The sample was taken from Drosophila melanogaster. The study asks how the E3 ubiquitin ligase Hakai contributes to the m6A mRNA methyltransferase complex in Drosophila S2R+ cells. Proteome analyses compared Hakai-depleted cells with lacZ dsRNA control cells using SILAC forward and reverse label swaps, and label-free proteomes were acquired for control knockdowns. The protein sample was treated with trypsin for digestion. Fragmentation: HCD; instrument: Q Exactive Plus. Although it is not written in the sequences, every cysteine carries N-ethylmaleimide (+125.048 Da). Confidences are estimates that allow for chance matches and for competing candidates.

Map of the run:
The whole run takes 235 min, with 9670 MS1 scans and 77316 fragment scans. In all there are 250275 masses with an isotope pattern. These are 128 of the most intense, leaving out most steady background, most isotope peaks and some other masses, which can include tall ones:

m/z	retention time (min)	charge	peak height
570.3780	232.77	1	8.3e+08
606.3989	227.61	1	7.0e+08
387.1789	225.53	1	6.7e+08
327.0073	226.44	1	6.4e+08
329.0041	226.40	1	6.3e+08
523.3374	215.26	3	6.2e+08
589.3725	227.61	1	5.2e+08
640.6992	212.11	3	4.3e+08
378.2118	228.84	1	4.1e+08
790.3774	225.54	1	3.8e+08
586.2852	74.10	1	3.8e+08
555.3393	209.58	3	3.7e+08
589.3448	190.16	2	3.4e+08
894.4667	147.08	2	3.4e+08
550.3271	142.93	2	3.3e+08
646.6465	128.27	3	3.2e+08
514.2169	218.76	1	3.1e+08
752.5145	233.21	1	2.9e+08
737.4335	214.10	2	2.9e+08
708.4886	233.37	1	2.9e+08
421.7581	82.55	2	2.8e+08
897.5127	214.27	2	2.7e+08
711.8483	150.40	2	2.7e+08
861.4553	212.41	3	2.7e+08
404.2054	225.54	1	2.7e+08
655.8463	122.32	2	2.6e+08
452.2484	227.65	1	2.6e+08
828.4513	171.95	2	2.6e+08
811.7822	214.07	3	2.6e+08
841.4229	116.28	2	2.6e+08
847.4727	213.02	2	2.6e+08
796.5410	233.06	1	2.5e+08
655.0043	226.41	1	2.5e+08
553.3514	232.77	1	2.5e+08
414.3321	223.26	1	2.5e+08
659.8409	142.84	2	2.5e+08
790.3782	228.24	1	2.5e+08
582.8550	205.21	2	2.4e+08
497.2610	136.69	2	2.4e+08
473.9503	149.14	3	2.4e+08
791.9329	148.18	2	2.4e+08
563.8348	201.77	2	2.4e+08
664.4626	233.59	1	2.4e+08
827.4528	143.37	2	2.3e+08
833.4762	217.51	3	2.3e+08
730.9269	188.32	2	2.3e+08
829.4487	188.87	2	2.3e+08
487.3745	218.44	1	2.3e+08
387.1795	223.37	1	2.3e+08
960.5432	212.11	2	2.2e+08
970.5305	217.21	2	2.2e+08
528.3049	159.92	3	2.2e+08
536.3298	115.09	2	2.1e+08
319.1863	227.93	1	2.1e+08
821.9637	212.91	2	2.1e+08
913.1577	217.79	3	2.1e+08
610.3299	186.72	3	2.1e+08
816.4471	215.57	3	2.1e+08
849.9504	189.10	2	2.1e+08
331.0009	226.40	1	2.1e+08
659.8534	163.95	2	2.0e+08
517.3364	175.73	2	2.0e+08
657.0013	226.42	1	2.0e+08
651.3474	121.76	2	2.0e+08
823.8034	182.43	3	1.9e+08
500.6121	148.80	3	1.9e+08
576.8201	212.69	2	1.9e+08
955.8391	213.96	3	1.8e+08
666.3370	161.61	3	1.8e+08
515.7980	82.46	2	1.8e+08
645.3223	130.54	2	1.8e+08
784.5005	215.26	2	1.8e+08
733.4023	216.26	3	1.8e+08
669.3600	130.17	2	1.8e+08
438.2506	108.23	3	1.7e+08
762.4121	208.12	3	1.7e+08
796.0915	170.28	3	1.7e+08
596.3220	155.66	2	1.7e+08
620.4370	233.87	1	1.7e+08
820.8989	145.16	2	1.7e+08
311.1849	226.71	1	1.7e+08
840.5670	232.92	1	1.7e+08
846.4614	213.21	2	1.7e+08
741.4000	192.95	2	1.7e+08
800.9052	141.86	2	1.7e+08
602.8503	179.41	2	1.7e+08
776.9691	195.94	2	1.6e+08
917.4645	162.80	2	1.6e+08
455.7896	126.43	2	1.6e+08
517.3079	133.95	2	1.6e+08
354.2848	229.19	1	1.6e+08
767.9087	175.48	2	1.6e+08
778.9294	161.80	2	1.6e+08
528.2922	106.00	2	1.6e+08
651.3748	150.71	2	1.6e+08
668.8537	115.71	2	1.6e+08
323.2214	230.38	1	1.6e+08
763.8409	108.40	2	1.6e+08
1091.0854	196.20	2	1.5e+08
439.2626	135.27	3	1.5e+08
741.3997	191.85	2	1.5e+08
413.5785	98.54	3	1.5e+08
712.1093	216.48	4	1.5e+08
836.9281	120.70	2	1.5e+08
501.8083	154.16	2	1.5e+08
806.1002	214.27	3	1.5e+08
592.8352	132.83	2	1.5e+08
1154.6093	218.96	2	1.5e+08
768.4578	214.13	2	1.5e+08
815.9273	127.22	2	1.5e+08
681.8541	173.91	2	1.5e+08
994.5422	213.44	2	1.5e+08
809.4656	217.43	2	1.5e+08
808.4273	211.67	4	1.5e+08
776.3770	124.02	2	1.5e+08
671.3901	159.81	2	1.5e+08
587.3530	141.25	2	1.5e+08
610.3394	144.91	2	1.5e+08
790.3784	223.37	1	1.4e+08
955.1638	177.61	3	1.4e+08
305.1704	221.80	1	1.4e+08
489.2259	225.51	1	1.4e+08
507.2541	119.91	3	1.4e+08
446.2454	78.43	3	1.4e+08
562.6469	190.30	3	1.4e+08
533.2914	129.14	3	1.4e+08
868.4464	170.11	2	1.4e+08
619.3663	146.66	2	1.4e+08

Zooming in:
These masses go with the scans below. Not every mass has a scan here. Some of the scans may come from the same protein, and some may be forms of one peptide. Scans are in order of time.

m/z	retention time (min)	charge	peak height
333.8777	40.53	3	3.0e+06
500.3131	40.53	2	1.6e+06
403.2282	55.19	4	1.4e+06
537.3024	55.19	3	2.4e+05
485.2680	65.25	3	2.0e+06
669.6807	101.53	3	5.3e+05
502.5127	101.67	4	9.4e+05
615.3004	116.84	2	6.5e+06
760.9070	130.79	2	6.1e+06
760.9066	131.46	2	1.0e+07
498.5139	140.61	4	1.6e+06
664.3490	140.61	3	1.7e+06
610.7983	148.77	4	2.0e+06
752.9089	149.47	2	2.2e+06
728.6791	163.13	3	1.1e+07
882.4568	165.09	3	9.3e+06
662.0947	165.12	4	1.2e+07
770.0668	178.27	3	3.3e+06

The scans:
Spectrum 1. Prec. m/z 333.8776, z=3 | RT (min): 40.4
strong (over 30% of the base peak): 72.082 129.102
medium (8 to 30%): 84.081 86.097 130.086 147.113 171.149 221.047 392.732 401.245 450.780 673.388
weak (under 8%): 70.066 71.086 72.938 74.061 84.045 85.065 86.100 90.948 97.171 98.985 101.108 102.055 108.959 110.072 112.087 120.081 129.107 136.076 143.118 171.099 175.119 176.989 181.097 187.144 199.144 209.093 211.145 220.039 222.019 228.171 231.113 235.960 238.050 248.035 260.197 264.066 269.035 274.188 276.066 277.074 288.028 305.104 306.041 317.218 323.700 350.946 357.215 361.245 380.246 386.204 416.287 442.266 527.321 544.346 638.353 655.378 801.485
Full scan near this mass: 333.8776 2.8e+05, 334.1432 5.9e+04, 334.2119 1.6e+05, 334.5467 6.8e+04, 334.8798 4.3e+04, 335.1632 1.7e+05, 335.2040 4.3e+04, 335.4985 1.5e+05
Potential peptides: {"VVKEQVGLK": "high"}
Source protein: Transcription elongation factor SPT5 (Spt5, Q9V460)
Annotated peaks:
- y1, 147.11
- y1++, 74.06
- y2, 260.20
- y3, 317.22
- y4, 416.29
- y5, 544.35
- y6, 673.39
- y7, 801.49
- y7++, 401.25
- y8++, 450.78
- b2, 199.14
- y1-H2O, 129.10
- y1-NH3, 130.09
- y5-NH3, 527.32
- y6-H2O, 655.38
- y7-NH3++, 392.73
- y8-NH3++, 442.27
- a2, 171.15
- internal VK, 228.17
- internal VKE, 357.22
- internal KEQ, 386.20
- imm V, 72.08
- imm E-H2O, 84.05
- imm K-NH3, 84.08
- imm L/I, 86.10
- imm K, 101.11
- imm E, 102.06

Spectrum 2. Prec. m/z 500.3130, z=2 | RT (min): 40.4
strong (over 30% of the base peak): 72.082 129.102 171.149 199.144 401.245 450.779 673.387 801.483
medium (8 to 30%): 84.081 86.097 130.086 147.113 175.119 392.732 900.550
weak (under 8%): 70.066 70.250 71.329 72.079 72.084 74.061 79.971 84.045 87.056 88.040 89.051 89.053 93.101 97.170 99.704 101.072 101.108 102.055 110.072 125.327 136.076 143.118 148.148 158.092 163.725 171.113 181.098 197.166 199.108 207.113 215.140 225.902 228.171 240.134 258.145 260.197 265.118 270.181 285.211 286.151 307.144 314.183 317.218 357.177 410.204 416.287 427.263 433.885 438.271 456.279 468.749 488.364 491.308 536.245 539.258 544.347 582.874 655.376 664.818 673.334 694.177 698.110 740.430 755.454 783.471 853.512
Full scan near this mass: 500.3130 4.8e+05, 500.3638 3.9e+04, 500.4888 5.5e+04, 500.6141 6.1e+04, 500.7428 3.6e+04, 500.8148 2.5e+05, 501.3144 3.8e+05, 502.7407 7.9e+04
Same neutral mass as scan 1, in a different charge state and at about the same time. Recurring here: scan 1's y2, y3, y4, y5, y6, y7, y7++ and y8++.
Potential peptides: {"VVKEQVGLK": "high"}
Source protein: Transcription elongation factor SPT5 (Spt5, Q9V460)
Annotated peaks:
- y1, 147.11
- y2, 260.20
- y3, 317.22
- y4, 416.29
- y5, 544.35
- y6, 673.39
- y7, 801.48
- y7++, 401.25
- y8, 900.55
- y8++, 450.78
- b2, 199.14
- b4, 456.28
- b7, 740.43
- b8, 853.51
- b8++, 427.26
- y1-H2O, 129.10
- y1-NH3, 130.09
- y6-H2O, 655.38
- y7-H2O, 783.47
- y7-NH3++, 392.73
- b4-H2O, 438.27
- a2, 171.15
- prec-H2O++, 491.31
- internal GL-CO, 143.12
- internal GL, 171.11
- internal VK, 228.17
- internal KE-H2O, 240.13
- internal KE, 258.15
- internal VGL, 270.18
- internal EQV, 357.18
- imm V, 72.08
- imm E-H2O, 84.05
- imm K-NH3, 84.08
- imm L/I, 86.10
- imm Q, 101.07
- imm K, 101.11
- imm E, 102.06

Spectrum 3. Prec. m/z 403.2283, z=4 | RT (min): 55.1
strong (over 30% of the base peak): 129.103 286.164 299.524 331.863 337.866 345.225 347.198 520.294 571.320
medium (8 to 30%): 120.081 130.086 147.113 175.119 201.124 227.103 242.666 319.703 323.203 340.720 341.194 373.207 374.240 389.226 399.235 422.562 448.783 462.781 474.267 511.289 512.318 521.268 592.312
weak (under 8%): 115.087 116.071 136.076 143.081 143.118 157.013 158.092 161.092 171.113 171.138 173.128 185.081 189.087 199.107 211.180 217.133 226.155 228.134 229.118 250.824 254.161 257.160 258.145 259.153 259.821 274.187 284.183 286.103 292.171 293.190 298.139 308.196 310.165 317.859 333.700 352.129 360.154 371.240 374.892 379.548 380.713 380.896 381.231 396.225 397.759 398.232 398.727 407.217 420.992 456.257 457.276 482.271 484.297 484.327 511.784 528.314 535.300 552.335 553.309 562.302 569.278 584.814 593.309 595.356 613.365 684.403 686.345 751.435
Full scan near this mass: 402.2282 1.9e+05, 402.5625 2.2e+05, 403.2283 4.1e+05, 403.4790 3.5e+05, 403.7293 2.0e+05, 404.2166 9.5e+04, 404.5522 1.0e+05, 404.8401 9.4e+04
Potential peptides: {"RRPAAKPFDPEAVR": "high"}
Source protein: Transcription elongation factor SPT5 (Spt5, Q9V460)
Annotated peaks:
- y1, 175.12
- y2, 274.19
- y3, 345.23
- y4, 474.27
- y5, 571.32
- y5++, 286.16
- y6, 686.35
- b5, 552.34
- b6++, 340.72
- b8++, 462.78
- b9++, 520.29
- b9+++, 347.20
- b10+++, 379.55
- b11+++, 422.56
- y1-NH3, 158.09
- y2-NH3, 257.16
- y4-H2O, 456.26
- y5-H2O, 553.31
- y9-NH3++, 521.27
- y11-NH3++, 592.31
- b9-H2O++, 511.29
- b9-NH3++, 511.78
- prec-H2O++++, 398.73
- internal AA-CO, 115.09
- internal AA, 143.08
- internal AV-CO, 143.12
- internal AV, 171.11
- internal PE-CO, 199.11
- internal KP, 226.16
- internal PE, 227.10
- internal RP, 254.16
- internal PEA, 298.14
- internal PFD, 360.15
- imm F, 120.08

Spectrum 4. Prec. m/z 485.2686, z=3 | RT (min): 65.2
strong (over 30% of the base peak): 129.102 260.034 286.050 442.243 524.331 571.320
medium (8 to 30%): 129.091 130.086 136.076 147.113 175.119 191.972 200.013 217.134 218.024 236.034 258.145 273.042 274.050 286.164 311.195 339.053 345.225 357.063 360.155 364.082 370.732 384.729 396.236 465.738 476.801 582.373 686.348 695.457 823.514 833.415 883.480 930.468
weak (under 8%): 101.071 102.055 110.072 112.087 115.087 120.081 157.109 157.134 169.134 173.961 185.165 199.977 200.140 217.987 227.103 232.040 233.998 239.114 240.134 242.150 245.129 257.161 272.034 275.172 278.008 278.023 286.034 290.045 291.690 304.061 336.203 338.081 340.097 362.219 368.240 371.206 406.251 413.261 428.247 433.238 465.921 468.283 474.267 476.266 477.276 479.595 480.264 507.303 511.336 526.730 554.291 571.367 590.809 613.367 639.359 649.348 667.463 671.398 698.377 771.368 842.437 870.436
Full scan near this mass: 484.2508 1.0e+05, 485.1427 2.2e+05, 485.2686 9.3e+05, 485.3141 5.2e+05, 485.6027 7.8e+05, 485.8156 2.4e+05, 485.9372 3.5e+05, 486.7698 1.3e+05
Relative to scan 3, the neutral mass is about 156.10 Da lighter. The peaks in common include that scan's y1, y3, y4, y5, y5++ and y6. Shifted by that mass, divided by the ion's charge: scan 3's b5 to 396.24 (b4 here), b8++ to 384.73 (b7++ here), b9++ to 442.24 (b8++ here).
Potential peptides: {"RPAAKPFDPEAVR": "high"}
Source protein: Transcription elongation factor SPT5 (Spt5, Q9V460)
Annotated peaks:
- y1, 175.12
- y3, 345.23
- y4, 474.27
- y5, 571.32
- y5++, 286.16
- y6, 686.35
- y7, 833.42
- y8, 930.47
- y8++, 465.74
- y12++, 649.35
- b4, 396.24
- b5, 524.33
- b6++, 311.20
- b7++, 384.73
- b8, 883.48
- b8++, 442.24
- b11++, 590.81
- y1-H2O, 157.11
- y2-NH3, 257.16
- y5-NH3, 554.29
- b5-NH3, 507.30
- b8-H2O++, 433.24
- a4, 368.24
- prec-NH3+++, 479.60
- internal PAA, 240.13
- internal PFD, 360.16
- imm E, 102.06
- imm R-NH3, 112.09
- imm F, 120.08

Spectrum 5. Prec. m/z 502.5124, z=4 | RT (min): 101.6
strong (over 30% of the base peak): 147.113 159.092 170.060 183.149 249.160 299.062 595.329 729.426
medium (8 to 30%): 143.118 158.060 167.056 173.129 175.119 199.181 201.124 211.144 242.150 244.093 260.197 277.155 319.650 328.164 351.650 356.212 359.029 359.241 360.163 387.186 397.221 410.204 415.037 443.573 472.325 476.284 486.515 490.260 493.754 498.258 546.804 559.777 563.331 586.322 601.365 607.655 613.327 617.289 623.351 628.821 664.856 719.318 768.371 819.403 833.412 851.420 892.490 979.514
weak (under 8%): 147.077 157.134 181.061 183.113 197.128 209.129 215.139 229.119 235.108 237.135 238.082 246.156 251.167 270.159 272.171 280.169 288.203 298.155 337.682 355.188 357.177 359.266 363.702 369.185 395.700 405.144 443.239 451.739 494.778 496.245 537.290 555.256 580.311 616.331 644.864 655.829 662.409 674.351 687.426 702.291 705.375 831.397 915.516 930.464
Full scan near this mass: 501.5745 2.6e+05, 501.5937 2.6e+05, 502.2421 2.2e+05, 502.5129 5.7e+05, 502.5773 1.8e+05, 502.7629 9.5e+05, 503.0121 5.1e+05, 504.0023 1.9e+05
Potential peptides: {"WKQEM(ox)VPIKEM(ox)TDVLK": "high"}
Source protein: Transcription elongation factor SPT5 (Spt5, Q9V460)
Annotated peaks:
- y1, 147.11
- y2, 260.20
- y3, 359.27
- y7, 851.42
- y8, 979.51
- y8++, 490.26
- y9++, 546.80
- y10++, 595.33
- y10+++, 397.22
- y11++, 644.86
- y15+++, 607.66
- b3, 443.24
- b5, 719.32
- b5++, 360.16
- y7-H2O, 833.41
- y8-CH4SO, 915.52
- y10-CH4SO++, 563.33
- y10-H2O++, 586.32
- b2-NH3, 298.16
- b4-NH3, 555.26
- b5-NH3, 702.29
- b5-NH3++, 351.65
- prec-CH4SO++++, 486.52
- prec-NH3++++, 498.26
- internal QEM(ox), 405.14
- imm W, 159.09

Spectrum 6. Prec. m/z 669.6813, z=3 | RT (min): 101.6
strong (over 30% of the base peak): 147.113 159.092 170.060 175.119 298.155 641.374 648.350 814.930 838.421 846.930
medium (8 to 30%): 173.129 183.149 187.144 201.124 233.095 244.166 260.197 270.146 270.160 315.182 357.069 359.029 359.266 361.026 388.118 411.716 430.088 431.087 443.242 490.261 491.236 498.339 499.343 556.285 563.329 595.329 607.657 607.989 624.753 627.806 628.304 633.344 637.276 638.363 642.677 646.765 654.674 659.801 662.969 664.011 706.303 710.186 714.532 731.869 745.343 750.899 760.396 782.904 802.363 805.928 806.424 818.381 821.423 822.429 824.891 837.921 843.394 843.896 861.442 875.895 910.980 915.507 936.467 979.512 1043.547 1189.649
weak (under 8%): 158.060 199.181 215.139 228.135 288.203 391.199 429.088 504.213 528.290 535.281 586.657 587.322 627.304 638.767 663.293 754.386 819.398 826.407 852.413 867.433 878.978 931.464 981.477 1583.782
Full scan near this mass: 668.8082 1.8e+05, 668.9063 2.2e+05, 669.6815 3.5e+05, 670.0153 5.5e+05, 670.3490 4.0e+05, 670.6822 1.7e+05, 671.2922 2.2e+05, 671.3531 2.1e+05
Same neutral mass as scan 5, in a different charge state and at about the same time. Shared peaks include that scan's b3, y1, y2, y3, y8, y8++, y10++ and y15+++.
Potential peptides: {"WKQEM(ox)VPIKEM(ox)TDVLK": "high"}
Source protein: Transcription elongation factor SPT5 (Spt5, Q9V460)
Annotated peaks:
- y1, 147.11
- y2, 260.20
- y3, 359.27
- y8, 979.51
- y8++, 490.26
- y10, 1189.65
- y10++, 595.33
- y13++, 782.90
- y14++, 846.93
- y15++, 910.98
- y15+++, 607.66
- b2, 315.18
- b3, 443.24
- b6, 818.38
- b13++, 824.89
- y10-CH4SO++, 563.33
- y13-CH4SO++, 750.90
- y14-CH4SO++, 814.93
- y14-H2O++, 837.92
- y14-NH3++, 838.42
- y15-CH4SO++, 878.98
- b2-NH3, 298.16
- b6-CH4SO, 754.39
- prec-CH4SO+++, 648.35
- prec-NH3+++, 664.01
- internal QEM(ox)V, 504.21
- imm W, 159.09
- y15+++ M+1, 607.99

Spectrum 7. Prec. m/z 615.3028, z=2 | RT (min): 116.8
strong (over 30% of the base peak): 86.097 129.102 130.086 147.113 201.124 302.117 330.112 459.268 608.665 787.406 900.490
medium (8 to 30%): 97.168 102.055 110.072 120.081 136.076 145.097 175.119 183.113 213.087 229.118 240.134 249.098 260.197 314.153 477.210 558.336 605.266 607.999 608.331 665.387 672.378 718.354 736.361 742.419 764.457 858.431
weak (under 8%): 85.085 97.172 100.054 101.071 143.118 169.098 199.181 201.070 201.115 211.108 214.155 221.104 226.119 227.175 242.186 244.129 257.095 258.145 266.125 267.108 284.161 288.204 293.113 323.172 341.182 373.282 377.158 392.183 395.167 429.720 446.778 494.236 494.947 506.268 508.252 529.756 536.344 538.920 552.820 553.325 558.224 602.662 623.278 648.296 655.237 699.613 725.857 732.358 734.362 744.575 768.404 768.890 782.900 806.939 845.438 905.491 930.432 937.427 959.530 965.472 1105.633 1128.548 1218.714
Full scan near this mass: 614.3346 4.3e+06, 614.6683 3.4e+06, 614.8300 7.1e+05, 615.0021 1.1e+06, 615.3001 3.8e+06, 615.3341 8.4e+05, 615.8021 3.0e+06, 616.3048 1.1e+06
Potential peptides: {"TCIDNVGNLR": "high"}
Source protein: Transcription elongation factor SPT5 (Spt5, Q9V460)
Annotated peaks:
- y1, 175.12
- y2, 288.20
- y4, 459.27
- y5, 558.34
- y6, 672.38
- y7, 787.41
- y8, 900.49
- y9, 1128.55
- b2, 330.11
- b4, 558.22
- b5-NH3, 655.24
- a2, 302.12
- imm L/I, 86.10
Probably mixed in: EVEHQLPDKVEYIIK, charge 3, m/z 614.00; its peaks: y1 147.11, b2 229.12, y2 260.20, y3 373.28, y4 536.34, b5 623.28, y5 665.39, b6 736.36, y6 764.46

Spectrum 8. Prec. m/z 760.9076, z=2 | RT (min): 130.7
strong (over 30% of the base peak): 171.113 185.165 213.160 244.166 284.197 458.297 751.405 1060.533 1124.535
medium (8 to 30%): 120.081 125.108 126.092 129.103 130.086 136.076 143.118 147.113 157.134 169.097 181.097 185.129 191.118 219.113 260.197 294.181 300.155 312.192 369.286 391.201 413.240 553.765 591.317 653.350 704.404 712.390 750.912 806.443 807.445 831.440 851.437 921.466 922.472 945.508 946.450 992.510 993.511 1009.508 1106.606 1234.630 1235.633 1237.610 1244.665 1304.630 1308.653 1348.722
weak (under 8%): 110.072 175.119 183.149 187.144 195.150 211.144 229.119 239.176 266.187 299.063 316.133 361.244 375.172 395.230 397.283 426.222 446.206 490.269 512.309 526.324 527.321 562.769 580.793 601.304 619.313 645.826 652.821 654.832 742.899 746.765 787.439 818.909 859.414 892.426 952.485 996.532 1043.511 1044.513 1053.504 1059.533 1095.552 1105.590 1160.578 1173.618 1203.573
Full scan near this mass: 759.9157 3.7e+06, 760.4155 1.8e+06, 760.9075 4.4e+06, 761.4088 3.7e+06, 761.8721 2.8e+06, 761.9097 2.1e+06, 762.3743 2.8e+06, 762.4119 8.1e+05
Potential peptides: {"IVAIDGTM(ox)ITVM(ox)PK": "high"}
Source protein: Transcription elongation factor SPT5 (Spt5, Q9V460)
Annotated peaks:
- y1, 147.11
- y2, 244.17
- y3, 391.20
- y4, 490.27
- y5, 591.32
- y6, 704.40
- y7, 851.44
- y7++, 426.22
- y8, 952.49
- y9, 1009.51
- y10, 1124.54
- y10++, 562.77
- y11, 1237.61
- y11++, 619.31
- y12, 1308.65
- y12++, 654.83
- b2, 213.16
- b3, 284.20
- b4, 397.28
- b5, 512.31
- y1-H2O, 129.10
- y1-NH3, 130.09
- y5-CH4SO, 527.32
- y7-CH4SO, 787.44
- y9-CH4SO, 945.51
- y10-CH4SO, 1060.53
- y10-H2O++, 553.77
- y11-CH4SO, 1173.62
- y12-CH4SO, 1244.67
- y12-H2O++, 645.83
- b2-H2O, 195.15
- b3-H2O, 266.19
- a2, 185.17
- a4, 369.29
- internal AID, 300.16
Probably mixed in: AFGSTLSYHIACK, charge 2, m/z 761.87; its peaks: b2 219.11, y2 375.17, y3 446.21, y6 859.41, y7 946.45, y8 1059.53, y9 1160.58, y11 1304.63

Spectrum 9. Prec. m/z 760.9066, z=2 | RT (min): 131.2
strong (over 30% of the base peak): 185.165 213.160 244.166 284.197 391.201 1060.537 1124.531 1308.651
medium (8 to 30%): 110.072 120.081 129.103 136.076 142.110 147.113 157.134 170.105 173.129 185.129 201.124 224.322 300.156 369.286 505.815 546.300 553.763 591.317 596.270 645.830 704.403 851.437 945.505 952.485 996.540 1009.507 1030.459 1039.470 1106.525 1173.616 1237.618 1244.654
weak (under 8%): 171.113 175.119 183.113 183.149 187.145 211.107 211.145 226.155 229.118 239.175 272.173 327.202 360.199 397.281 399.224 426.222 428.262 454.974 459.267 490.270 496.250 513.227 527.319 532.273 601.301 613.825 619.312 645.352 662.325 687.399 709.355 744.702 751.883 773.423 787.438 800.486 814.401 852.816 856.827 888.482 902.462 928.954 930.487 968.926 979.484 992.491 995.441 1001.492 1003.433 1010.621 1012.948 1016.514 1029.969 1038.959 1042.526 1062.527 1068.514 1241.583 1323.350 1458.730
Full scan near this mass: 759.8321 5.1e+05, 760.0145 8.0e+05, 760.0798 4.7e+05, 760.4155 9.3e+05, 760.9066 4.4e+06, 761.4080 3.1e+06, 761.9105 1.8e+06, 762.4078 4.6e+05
The same precursor as scan 8. Shared peaks include scan 8's y7, y7++, y8, y9, y10, y11, y11++ and y12.
Potential peptides: {"IVAIDGTM(ox)ITVM(ox)PK": "high"}
Source protein: Transcription elongation factor SPT5 (Spt5, Q9V460)
Annotated peaks:
- y1, 147.11
- y2, 244.17
- y3, 391.20
- y4, 490.27
- y5, 591.32
- y6, 704.40
- y7, 851.44
- y7++, 426.22
- y8, 952.49
- y9, 1009.51
- y10, 1124.53
- y11, 1237.62
- y11++, 619.31
- y12, 1308.65
- b2, 213.16
- b3, 284.20
- b4, 397.28
- y1-H2O, 129.10
- y2-H2O, 226.16
- y3-CH4SO, 327.20
- y5-CH4SO, 527.32
- y7-CH4SO, 787.44
- y8-CH4SO, 888.48
- y9-CH4SO, 945.51
- y9-H2O++, 496.25
- y10-CH4SO, 1060.54
- y10-H2O, 1106.53
- y10-H2O++, 553.76
- y11-CH4SO, 1173.62
- y12-CH4SO, 1244.65
- y12-H2O++, 645.83
- a2, 185.17
- a4, 369.29
- internal AI-CO, 157.13
- internal VA, 171.11
- internal TV-CO, 173.13
- internal TV-H2O, 183.11
- internal AI, 185.13
- internal TV, 201.12
- internal ID, 229.12
- internal AID, 300.16
- internal VAID, 399.22

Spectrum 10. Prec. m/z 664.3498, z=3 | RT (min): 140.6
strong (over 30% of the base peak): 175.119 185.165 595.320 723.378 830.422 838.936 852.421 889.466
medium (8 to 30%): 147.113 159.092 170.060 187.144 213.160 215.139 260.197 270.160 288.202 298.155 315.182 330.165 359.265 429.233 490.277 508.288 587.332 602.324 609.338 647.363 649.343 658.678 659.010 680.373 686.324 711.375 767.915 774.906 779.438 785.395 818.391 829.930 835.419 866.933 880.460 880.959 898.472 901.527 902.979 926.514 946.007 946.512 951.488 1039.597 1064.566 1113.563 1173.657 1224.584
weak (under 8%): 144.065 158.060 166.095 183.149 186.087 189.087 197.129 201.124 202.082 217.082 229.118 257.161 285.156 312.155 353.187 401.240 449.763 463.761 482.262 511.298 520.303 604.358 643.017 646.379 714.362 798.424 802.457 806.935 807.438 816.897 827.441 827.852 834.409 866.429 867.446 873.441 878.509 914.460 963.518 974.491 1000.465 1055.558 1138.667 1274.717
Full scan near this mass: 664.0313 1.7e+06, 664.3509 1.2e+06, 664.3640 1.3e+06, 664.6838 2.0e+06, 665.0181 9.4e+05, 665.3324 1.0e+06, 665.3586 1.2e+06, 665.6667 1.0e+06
Compared with scan 5, the neutral mass is about 15.99 Da lighter. Recurring here: scan 5's y1, y2 and y3. Shifted by that mass, divided by the ion's charge: that scan's y7 to 835.42, y8 to 963.52, y8++ to 482.26, y10++ to 587.33, y15+++ to 602.32.
Potential peptides: {"WKQEM(ox)VPIKEMTDVLK": "high"}
Source protein: Transcription elongation factor SPT5 (Spt5, Q9V460)
Annotated peaks:
- y1, 147.11
- y2, 260.20
- y3, 359.27
- y7, 835.42
- y8, 963.52
- y8++, 482.26
- y10, 1173.66
- y10++, 587.33
- y13++, 774.91
- y14++, 838.94
- y15++, 902.98
- y15+++, 602.32
- b2, 315.18
- b6, 818.39
- b13++, 816.90
- b14++, 866.43
- y14-CH4SO++, 806.94
- y14-H2O++, 829.93
- y14-NH3++, 830.42
- b2-NH3, 298.16
- b15-NH3++, 914.46
- prec-CH4SO+++, 643.02
- prec-NH3+++, 658.68
- internal TDVL, 429.23
- imm W, 159.09
- prec-NH3+++ M+1, 659.01
- y14-CH4SO++ M+1, 807.44
- b14++ M+1, 866.93

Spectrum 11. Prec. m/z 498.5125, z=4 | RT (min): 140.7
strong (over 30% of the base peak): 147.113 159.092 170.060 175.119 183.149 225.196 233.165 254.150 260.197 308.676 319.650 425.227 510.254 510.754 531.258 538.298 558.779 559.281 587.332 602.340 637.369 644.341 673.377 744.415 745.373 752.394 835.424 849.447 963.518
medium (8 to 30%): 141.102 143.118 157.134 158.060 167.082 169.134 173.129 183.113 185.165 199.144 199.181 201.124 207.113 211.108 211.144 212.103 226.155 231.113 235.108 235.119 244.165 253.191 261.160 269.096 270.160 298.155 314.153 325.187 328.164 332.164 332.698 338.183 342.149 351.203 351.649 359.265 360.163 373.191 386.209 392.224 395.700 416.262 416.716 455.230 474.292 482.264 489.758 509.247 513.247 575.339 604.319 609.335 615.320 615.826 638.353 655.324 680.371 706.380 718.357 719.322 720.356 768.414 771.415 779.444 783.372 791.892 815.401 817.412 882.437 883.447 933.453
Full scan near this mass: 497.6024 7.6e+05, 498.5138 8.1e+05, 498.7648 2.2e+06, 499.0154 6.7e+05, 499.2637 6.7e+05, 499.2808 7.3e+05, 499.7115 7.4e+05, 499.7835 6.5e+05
Same neutral mass as scan 10, at another charge and at about the same time. Shared peaks include scan 10's y1, y2, y3, y7, y8, y8++ and y10++.
Potential peptides: {"WKQEM(ox)VPIKEMTDVLK": "high"}
Source protein: Transcription elongation factor SPT5 (Spt5, Q9V460)
Annotated peaks:
- y1, 147.11
- y2, 260.20
- y3, 359.27
- y4, 474.29
- y5, 575.34
- y6, 706.38
- y7, 835.42
- y8, 963.52
- y8++, 482.26
- y10++, 587.33
- b5, 719.32
- b5++, 360.16
- b9+++, 386.21
- y7-H2O, 817.41
- b2-NH3, 298.16
- b3-H2O, 425.23
- b5-CH4SO, 655.32
- b5-NH3++, 351.65
- imm W, 159.09

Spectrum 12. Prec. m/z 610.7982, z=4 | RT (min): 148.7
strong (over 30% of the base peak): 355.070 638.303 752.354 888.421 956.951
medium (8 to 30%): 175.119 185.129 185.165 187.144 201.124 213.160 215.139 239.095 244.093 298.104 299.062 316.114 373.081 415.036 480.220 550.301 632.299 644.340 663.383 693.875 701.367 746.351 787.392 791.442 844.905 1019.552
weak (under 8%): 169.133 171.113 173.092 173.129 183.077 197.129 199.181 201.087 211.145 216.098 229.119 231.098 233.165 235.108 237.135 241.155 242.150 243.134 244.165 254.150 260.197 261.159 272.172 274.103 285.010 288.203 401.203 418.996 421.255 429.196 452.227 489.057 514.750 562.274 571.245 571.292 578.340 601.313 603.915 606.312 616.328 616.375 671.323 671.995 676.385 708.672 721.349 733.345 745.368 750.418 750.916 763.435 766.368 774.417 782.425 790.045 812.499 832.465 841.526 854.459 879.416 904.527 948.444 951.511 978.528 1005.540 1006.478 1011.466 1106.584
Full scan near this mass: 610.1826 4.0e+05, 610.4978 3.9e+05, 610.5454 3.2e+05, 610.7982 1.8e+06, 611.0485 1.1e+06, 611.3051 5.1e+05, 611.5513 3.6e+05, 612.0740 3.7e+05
Potential peptides: {"AIGGEVHSDGDFLLFEGNRYSR as its M+1 isotope": "high"}
Source protein: Transcription elongation factor SPT5 (Spt5, Q9V460)
Annotated peaks:
- y1, 175.12
- y8++, 514.75
- y9++, 571.29
- y11++, 701.37
- y13++, 787.39
- y14++, 844.91
- y15++, 888.42
- y16++, 956.95
- y16+++, 638.30
- y17++, 1006.48
- y17+++, 671.32
- y19+++, 733.35
- y20+++, 752.35
- y21+++, 790.05
- b2, 185.13
- b3, 242.15
- y8-NH3, 1011.47
- y15-H2O++, 879.42
- y16-NH3++, 948.44
- internal GGE, 244.09

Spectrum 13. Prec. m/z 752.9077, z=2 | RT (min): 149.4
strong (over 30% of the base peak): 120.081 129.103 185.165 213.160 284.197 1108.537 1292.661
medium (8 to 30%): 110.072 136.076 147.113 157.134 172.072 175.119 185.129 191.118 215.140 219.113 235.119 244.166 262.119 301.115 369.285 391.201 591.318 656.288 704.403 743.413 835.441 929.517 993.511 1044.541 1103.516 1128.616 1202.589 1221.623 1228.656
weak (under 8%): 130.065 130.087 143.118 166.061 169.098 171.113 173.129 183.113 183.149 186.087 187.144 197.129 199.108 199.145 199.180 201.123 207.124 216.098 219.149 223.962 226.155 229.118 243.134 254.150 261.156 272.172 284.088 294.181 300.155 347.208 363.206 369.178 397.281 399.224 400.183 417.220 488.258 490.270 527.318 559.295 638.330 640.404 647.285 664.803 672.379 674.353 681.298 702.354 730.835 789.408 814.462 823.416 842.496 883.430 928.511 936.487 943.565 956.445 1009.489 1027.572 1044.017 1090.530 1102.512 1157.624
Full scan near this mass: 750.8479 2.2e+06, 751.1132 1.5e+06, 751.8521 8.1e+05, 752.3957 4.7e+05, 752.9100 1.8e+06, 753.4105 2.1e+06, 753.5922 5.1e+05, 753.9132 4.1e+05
Relative to scan 9, the neutral mass is about 16.00 Da lighter. The peaks in common include that scan's b3, b4, y1, y2, y3, y4, y5 and y6. Shifted by that mass: that scan's y7 to 835.44, y8 to 936.49, y9 to 993.51, y10 to 1108.54, y11 to 1221.62.
Potential peptides: {"IVAIDGTMITVM(ox)PK": "high"}
Source protein: Transcription elongation factor SPT5 (Spt5, Q9V460)
Annotated peaks:
- y1, 147.11
- y2, 244.17
- y3, 391.20
- y4, 490.27
- y5, 591.32
- y6, 704.40
- y7, 835.44
- y8, 936.49
- y9, 993.51
- y10, 1108.54
- y11, 1221.62
- y12, 1292.66
- b2, 213.16
- b3, 284.20
- b4, 397.28
- y1-H2O, 129.10
- y1-NH3, 130.09
- y2-H2O, 226.16
- y5-CH4SO, 527.32
- y6-CH4SO, 640.40
- y9-CH4SO, 929.52
- y9-H2O++, 488.26
- y10-CH4SO, 1044.54
- y10-H2O, 1090.53
- y11-CH4SO, 1157.62
- y12-CH4SO, 1228.66
- a2, 185.17
- a4, 369.29
- internal VA-CO, 143.12
- internal AI-CO, 157.13
- internal VA, 171.11
- internal TV-CO, 173.13
- internal TV-H2O, 183.11
- internal AI, 185.13
- internal IT-CO, 187.14
- internal IT-H2O, 197.13
- internal TV, 201.12
- internal IT, 215.14
- internal ID, 229.12
- internal AID, 300.16
- internal VAID, 399.22

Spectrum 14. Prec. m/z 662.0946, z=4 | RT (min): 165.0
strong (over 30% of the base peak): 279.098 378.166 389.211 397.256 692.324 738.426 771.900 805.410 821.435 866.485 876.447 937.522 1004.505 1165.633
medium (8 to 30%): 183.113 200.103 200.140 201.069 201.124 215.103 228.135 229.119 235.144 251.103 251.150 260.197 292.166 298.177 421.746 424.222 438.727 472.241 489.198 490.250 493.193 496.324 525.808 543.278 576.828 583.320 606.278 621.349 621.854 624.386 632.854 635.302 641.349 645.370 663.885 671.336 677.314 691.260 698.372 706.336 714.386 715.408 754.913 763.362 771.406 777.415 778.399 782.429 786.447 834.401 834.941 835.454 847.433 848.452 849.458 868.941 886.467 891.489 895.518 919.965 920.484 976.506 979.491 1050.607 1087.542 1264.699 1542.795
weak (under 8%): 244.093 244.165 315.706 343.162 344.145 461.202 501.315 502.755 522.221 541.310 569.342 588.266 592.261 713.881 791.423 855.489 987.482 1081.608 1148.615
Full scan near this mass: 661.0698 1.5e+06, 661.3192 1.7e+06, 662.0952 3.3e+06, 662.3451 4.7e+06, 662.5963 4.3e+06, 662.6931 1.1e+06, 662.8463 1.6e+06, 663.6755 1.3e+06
Potential peptides: {"GLYKDDIAQVDYVDLAQNQVHLK": "high"}
Source protein: Transcription elongation factor SPT5 (Spt5, Q9V460)
Annotated peaks:
- y2, 260.20
- y3, 397.26
- y4, 496.32
- y5, 624.39
- y6, 738.43
- y7, 866.49
- y8, 937.52
- y9, 1050.61
- y9++, 525.81
- y10, 1165.63
- y10++, 583.32
- y11, 1264.70
- y11++, 632.85
- y12++, 714.39
- y13, 1542.80
- y13++, 771.90
- y14++, 821.44
- y20+++, 771.41
- b6, 692.32
- b7, 805.41
- b8, 876.45
- b8++, 438.73
- b9, 1004.51
- b9++, 502.76
- y7-NH3, 849.46
- y10-NH3, 1148.62
- b9-NH3, 987.48
- a7, 777.42
- a8, 848.45
- a9, 976.51
- internal AQ, 200.10
- internal QV-CO, 200.14
- internal DI-CO, 201.12
- internal VD, 215.10
- internal QV, 228.14
- internal DI, 229.12
- internal DY-CO, 251.10
- internal HL, 251.15
- internal DY, 279.10
- internal YK, 292.17
- internal QVD, 343.16
- internal DDI, 344.15
- internal VDY, 378.17
- internal KDDI, 472.24
- internal DYVD, 493.19
- internal YKDD, 522.22

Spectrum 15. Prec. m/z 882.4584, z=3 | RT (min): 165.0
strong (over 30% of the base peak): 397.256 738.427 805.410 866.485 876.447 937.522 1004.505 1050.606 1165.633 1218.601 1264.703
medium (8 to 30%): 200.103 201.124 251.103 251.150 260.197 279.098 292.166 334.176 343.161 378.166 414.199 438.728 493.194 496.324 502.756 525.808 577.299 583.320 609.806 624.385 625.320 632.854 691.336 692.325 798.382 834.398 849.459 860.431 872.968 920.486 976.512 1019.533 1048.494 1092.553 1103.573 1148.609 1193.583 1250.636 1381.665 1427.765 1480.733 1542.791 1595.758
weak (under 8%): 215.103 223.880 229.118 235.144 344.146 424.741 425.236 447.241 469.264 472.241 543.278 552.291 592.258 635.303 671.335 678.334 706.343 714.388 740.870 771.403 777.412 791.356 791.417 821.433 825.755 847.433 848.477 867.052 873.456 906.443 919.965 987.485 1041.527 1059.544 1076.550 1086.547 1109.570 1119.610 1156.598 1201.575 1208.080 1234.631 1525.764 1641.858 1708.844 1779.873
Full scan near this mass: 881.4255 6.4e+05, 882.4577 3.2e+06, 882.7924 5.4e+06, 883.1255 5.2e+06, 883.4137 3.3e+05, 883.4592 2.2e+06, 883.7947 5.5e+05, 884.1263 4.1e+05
Same neutral mass as scan 14, at another charge and at about the same time. Shared peaks include scan 14's y10, y10++, y11, y11++, y12++, y13, y14++ and y20+++.
Potential peptides: {"GLYKDDIAQVDYVDLAQNQVHLK": "high"}
Source protein: Transcription elongation factor SPT5 (Spt5, Q9V460)
Annotated peaks:
- y2, 260.20
- y3, 397.26
- y4, 496.32
- y5, 624.39
- y6, 738.43
- y7, 866.49
- y8, 937.52
- y8++, 469.26
- y9, 1050.61
- y9++, 525.81
- y10, 1165.63
- y10++, 583.32
- y11, 1264.70
- y11++, 632.85
- y12, 1427.77
- y12++, 714.39
- y13, 1542.79
- y14, 1641.86
- y14++, 821.43
- y19++, 1092.55
- y20++, 1156.60
- y20+++, 771.40
- y21+++, 825.76
- b3, 334.18
- b5, 577.30
- b6, 692.33
- b7, 805.41
- b8, 876.45
- b8++, 438.73
- b9, 1004.51
- b9++, 502.76
- b10, 1103.57
- b10++, 552.29
- b11, 1218.60
- b11++, 609.81
- b12, 1381.67
- b12++, 691.34
- b13, 1480.73
- b13++, 740.87
- b14, 1595.76
- b14++, 798.38
- b15, 1708.84
- b16, 1779.87
- b21++, 1193.58
- y7-NH3, 849.46
- y7-NH3++, 425.24
- y10-NH3, 1148.61
- y13-NH3, 1525.76
- b9-NH3, 987.49
- b10-NH3, 1086.55
- b11-NH3, 1201.58
- a7, 777.41
- a9, 976.51
- internal AQ, 200.10
- internal DI-CO, 201.12
- internal VD, 215.10
- internal DI, 229.12
- internal DY-CO, 251.10
- internal HL, 251.15
- internal DY, 279.10
- internal YK, 292.17
- internal QVD, 343.16
- internal DDI, 344.15
- internal VDY, 378.17
- internal AQVD, 414.20
- internal KDDI, 472.24
- internal DYVD, 493.19

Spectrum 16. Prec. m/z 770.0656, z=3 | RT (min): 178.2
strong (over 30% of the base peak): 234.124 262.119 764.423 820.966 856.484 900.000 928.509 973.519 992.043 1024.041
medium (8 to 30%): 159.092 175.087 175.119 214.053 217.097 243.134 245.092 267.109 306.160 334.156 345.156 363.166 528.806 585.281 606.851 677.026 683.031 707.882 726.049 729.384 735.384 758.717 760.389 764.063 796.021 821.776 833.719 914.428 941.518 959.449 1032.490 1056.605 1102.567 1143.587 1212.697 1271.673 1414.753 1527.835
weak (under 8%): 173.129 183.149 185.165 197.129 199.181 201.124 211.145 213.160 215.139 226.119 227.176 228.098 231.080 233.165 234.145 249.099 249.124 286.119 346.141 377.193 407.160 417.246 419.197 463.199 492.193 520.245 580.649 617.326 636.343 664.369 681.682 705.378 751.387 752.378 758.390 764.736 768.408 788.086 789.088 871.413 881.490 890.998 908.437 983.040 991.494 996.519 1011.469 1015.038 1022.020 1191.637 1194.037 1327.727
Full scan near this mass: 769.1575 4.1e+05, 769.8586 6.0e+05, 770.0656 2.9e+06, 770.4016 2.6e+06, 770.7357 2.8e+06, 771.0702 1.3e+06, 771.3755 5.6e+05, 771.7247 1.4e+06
Potential peptides: {"NFTM(ox)SAILSDGVKPTLAELER": "high"}
Source protein: Transcription elongation factor SPT5 (Spt5, Q9V460)
Annotated peaks:
- y1, 175.12
- y3, 417.25
- y5, 617.33
- y8, 928.51
- y9, 1056.61
- y9++, 528.81
- y11, 1212.70
- y11++, 606.85
- y12, 1327.73
- y12++, 664.37
- y13, 1414.75
- y13++, 707.88
- y14, 1527.84
- y14++, 764.42
- y15++, 820.97
- y16++, 856.48
- y17++, 900.00
- y18++, 973.52
- y19++, 1024.04
- y19+++, 683.03
- b2, 262.12
- b3, 363.17
- y17-H2O++, 891.00
- y18-CH4SO++, 941.52
- y19-CH4SO++, 992.04
- y19-H2O++, 1015.04
- b2-NH3, 245.09
- b3-H2O, 345.16
- b3-NH3, 346.14
- b4-H2O, 492.19
- a2, 234.12
- prec-H2O+++, 764.06
- internal LS-CO, 173.13
- internal TL-H2O, 197.13
- internal IL-CO, 199.18
- internal LS, 201.12
- internal TL, 215.14
- internal IL, 227.18
- internal EL, 243.13
- internal FT, 249.12
- internal TM(ox)SA, 407.16
- internal M(ox)SAI, 419.20

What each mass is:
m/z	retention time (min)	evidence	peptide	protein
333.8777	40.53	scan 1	VVKEQVGLK	Spt5
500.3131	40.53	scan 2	VVKEQVGLK	Spt5
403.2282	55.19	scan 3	RRPAAKPFDPEAVR	Spt5
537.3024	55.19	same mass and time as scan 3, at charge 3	RRPAAKPFDPEAVR	Spt5
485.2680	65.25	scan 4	RPAAKPFDPEAVR	Spt5
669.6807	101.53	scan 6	WKQEM(ox)VPIKEM(ox)TDVLK	Spt5
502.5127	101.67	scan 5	WKQEM(ox)VPIKEM(ox)TDVLK	Spt5
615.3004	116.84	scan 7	TCIDNVGNLR	Spt5
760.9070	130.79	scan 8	IVAIDGTM(ox)ITVM(ox)PK	Spt5
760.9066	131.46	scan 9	IVAIDGTM(ox)ITVM(ox)PK	Spt5
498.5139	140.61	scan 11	WKQEM(ox)VPIKEMTDVLK	Spt5
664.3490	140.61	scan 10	WKQEM(ox)VPIKEMTDVLK	Spt5
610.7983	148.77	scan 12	AIGGEVHSDGDFLLFEGNRYSR as its M+1 isotope	Spt5
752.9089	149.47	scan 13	IVAIDGTMITVM(ox)PK	Spt5
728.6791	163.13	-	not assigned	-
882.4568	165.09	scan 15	GLYKDDIAQVDYVDLAQNQVHLK	Spt5
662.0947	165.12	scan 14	GLYKDDIAQVDYVDLAQNQVHLK	Spt5
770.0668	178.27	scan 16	NFTM(ox)SAILSDGVKPTLAELER	Spt5

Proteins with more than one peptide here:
- Scans 1, 2, 3, 4, 5, 6, 7, 8, 9, 10, 11, 12, 13, 14, 15 and 16: 9 peptides of Transcription elongation factor SPT5 (Spt5, Q9V460). These scans cover residues 274-283, 287-311, 321-343, 373-408, 415-435 and 481-494 of its 1078 residues.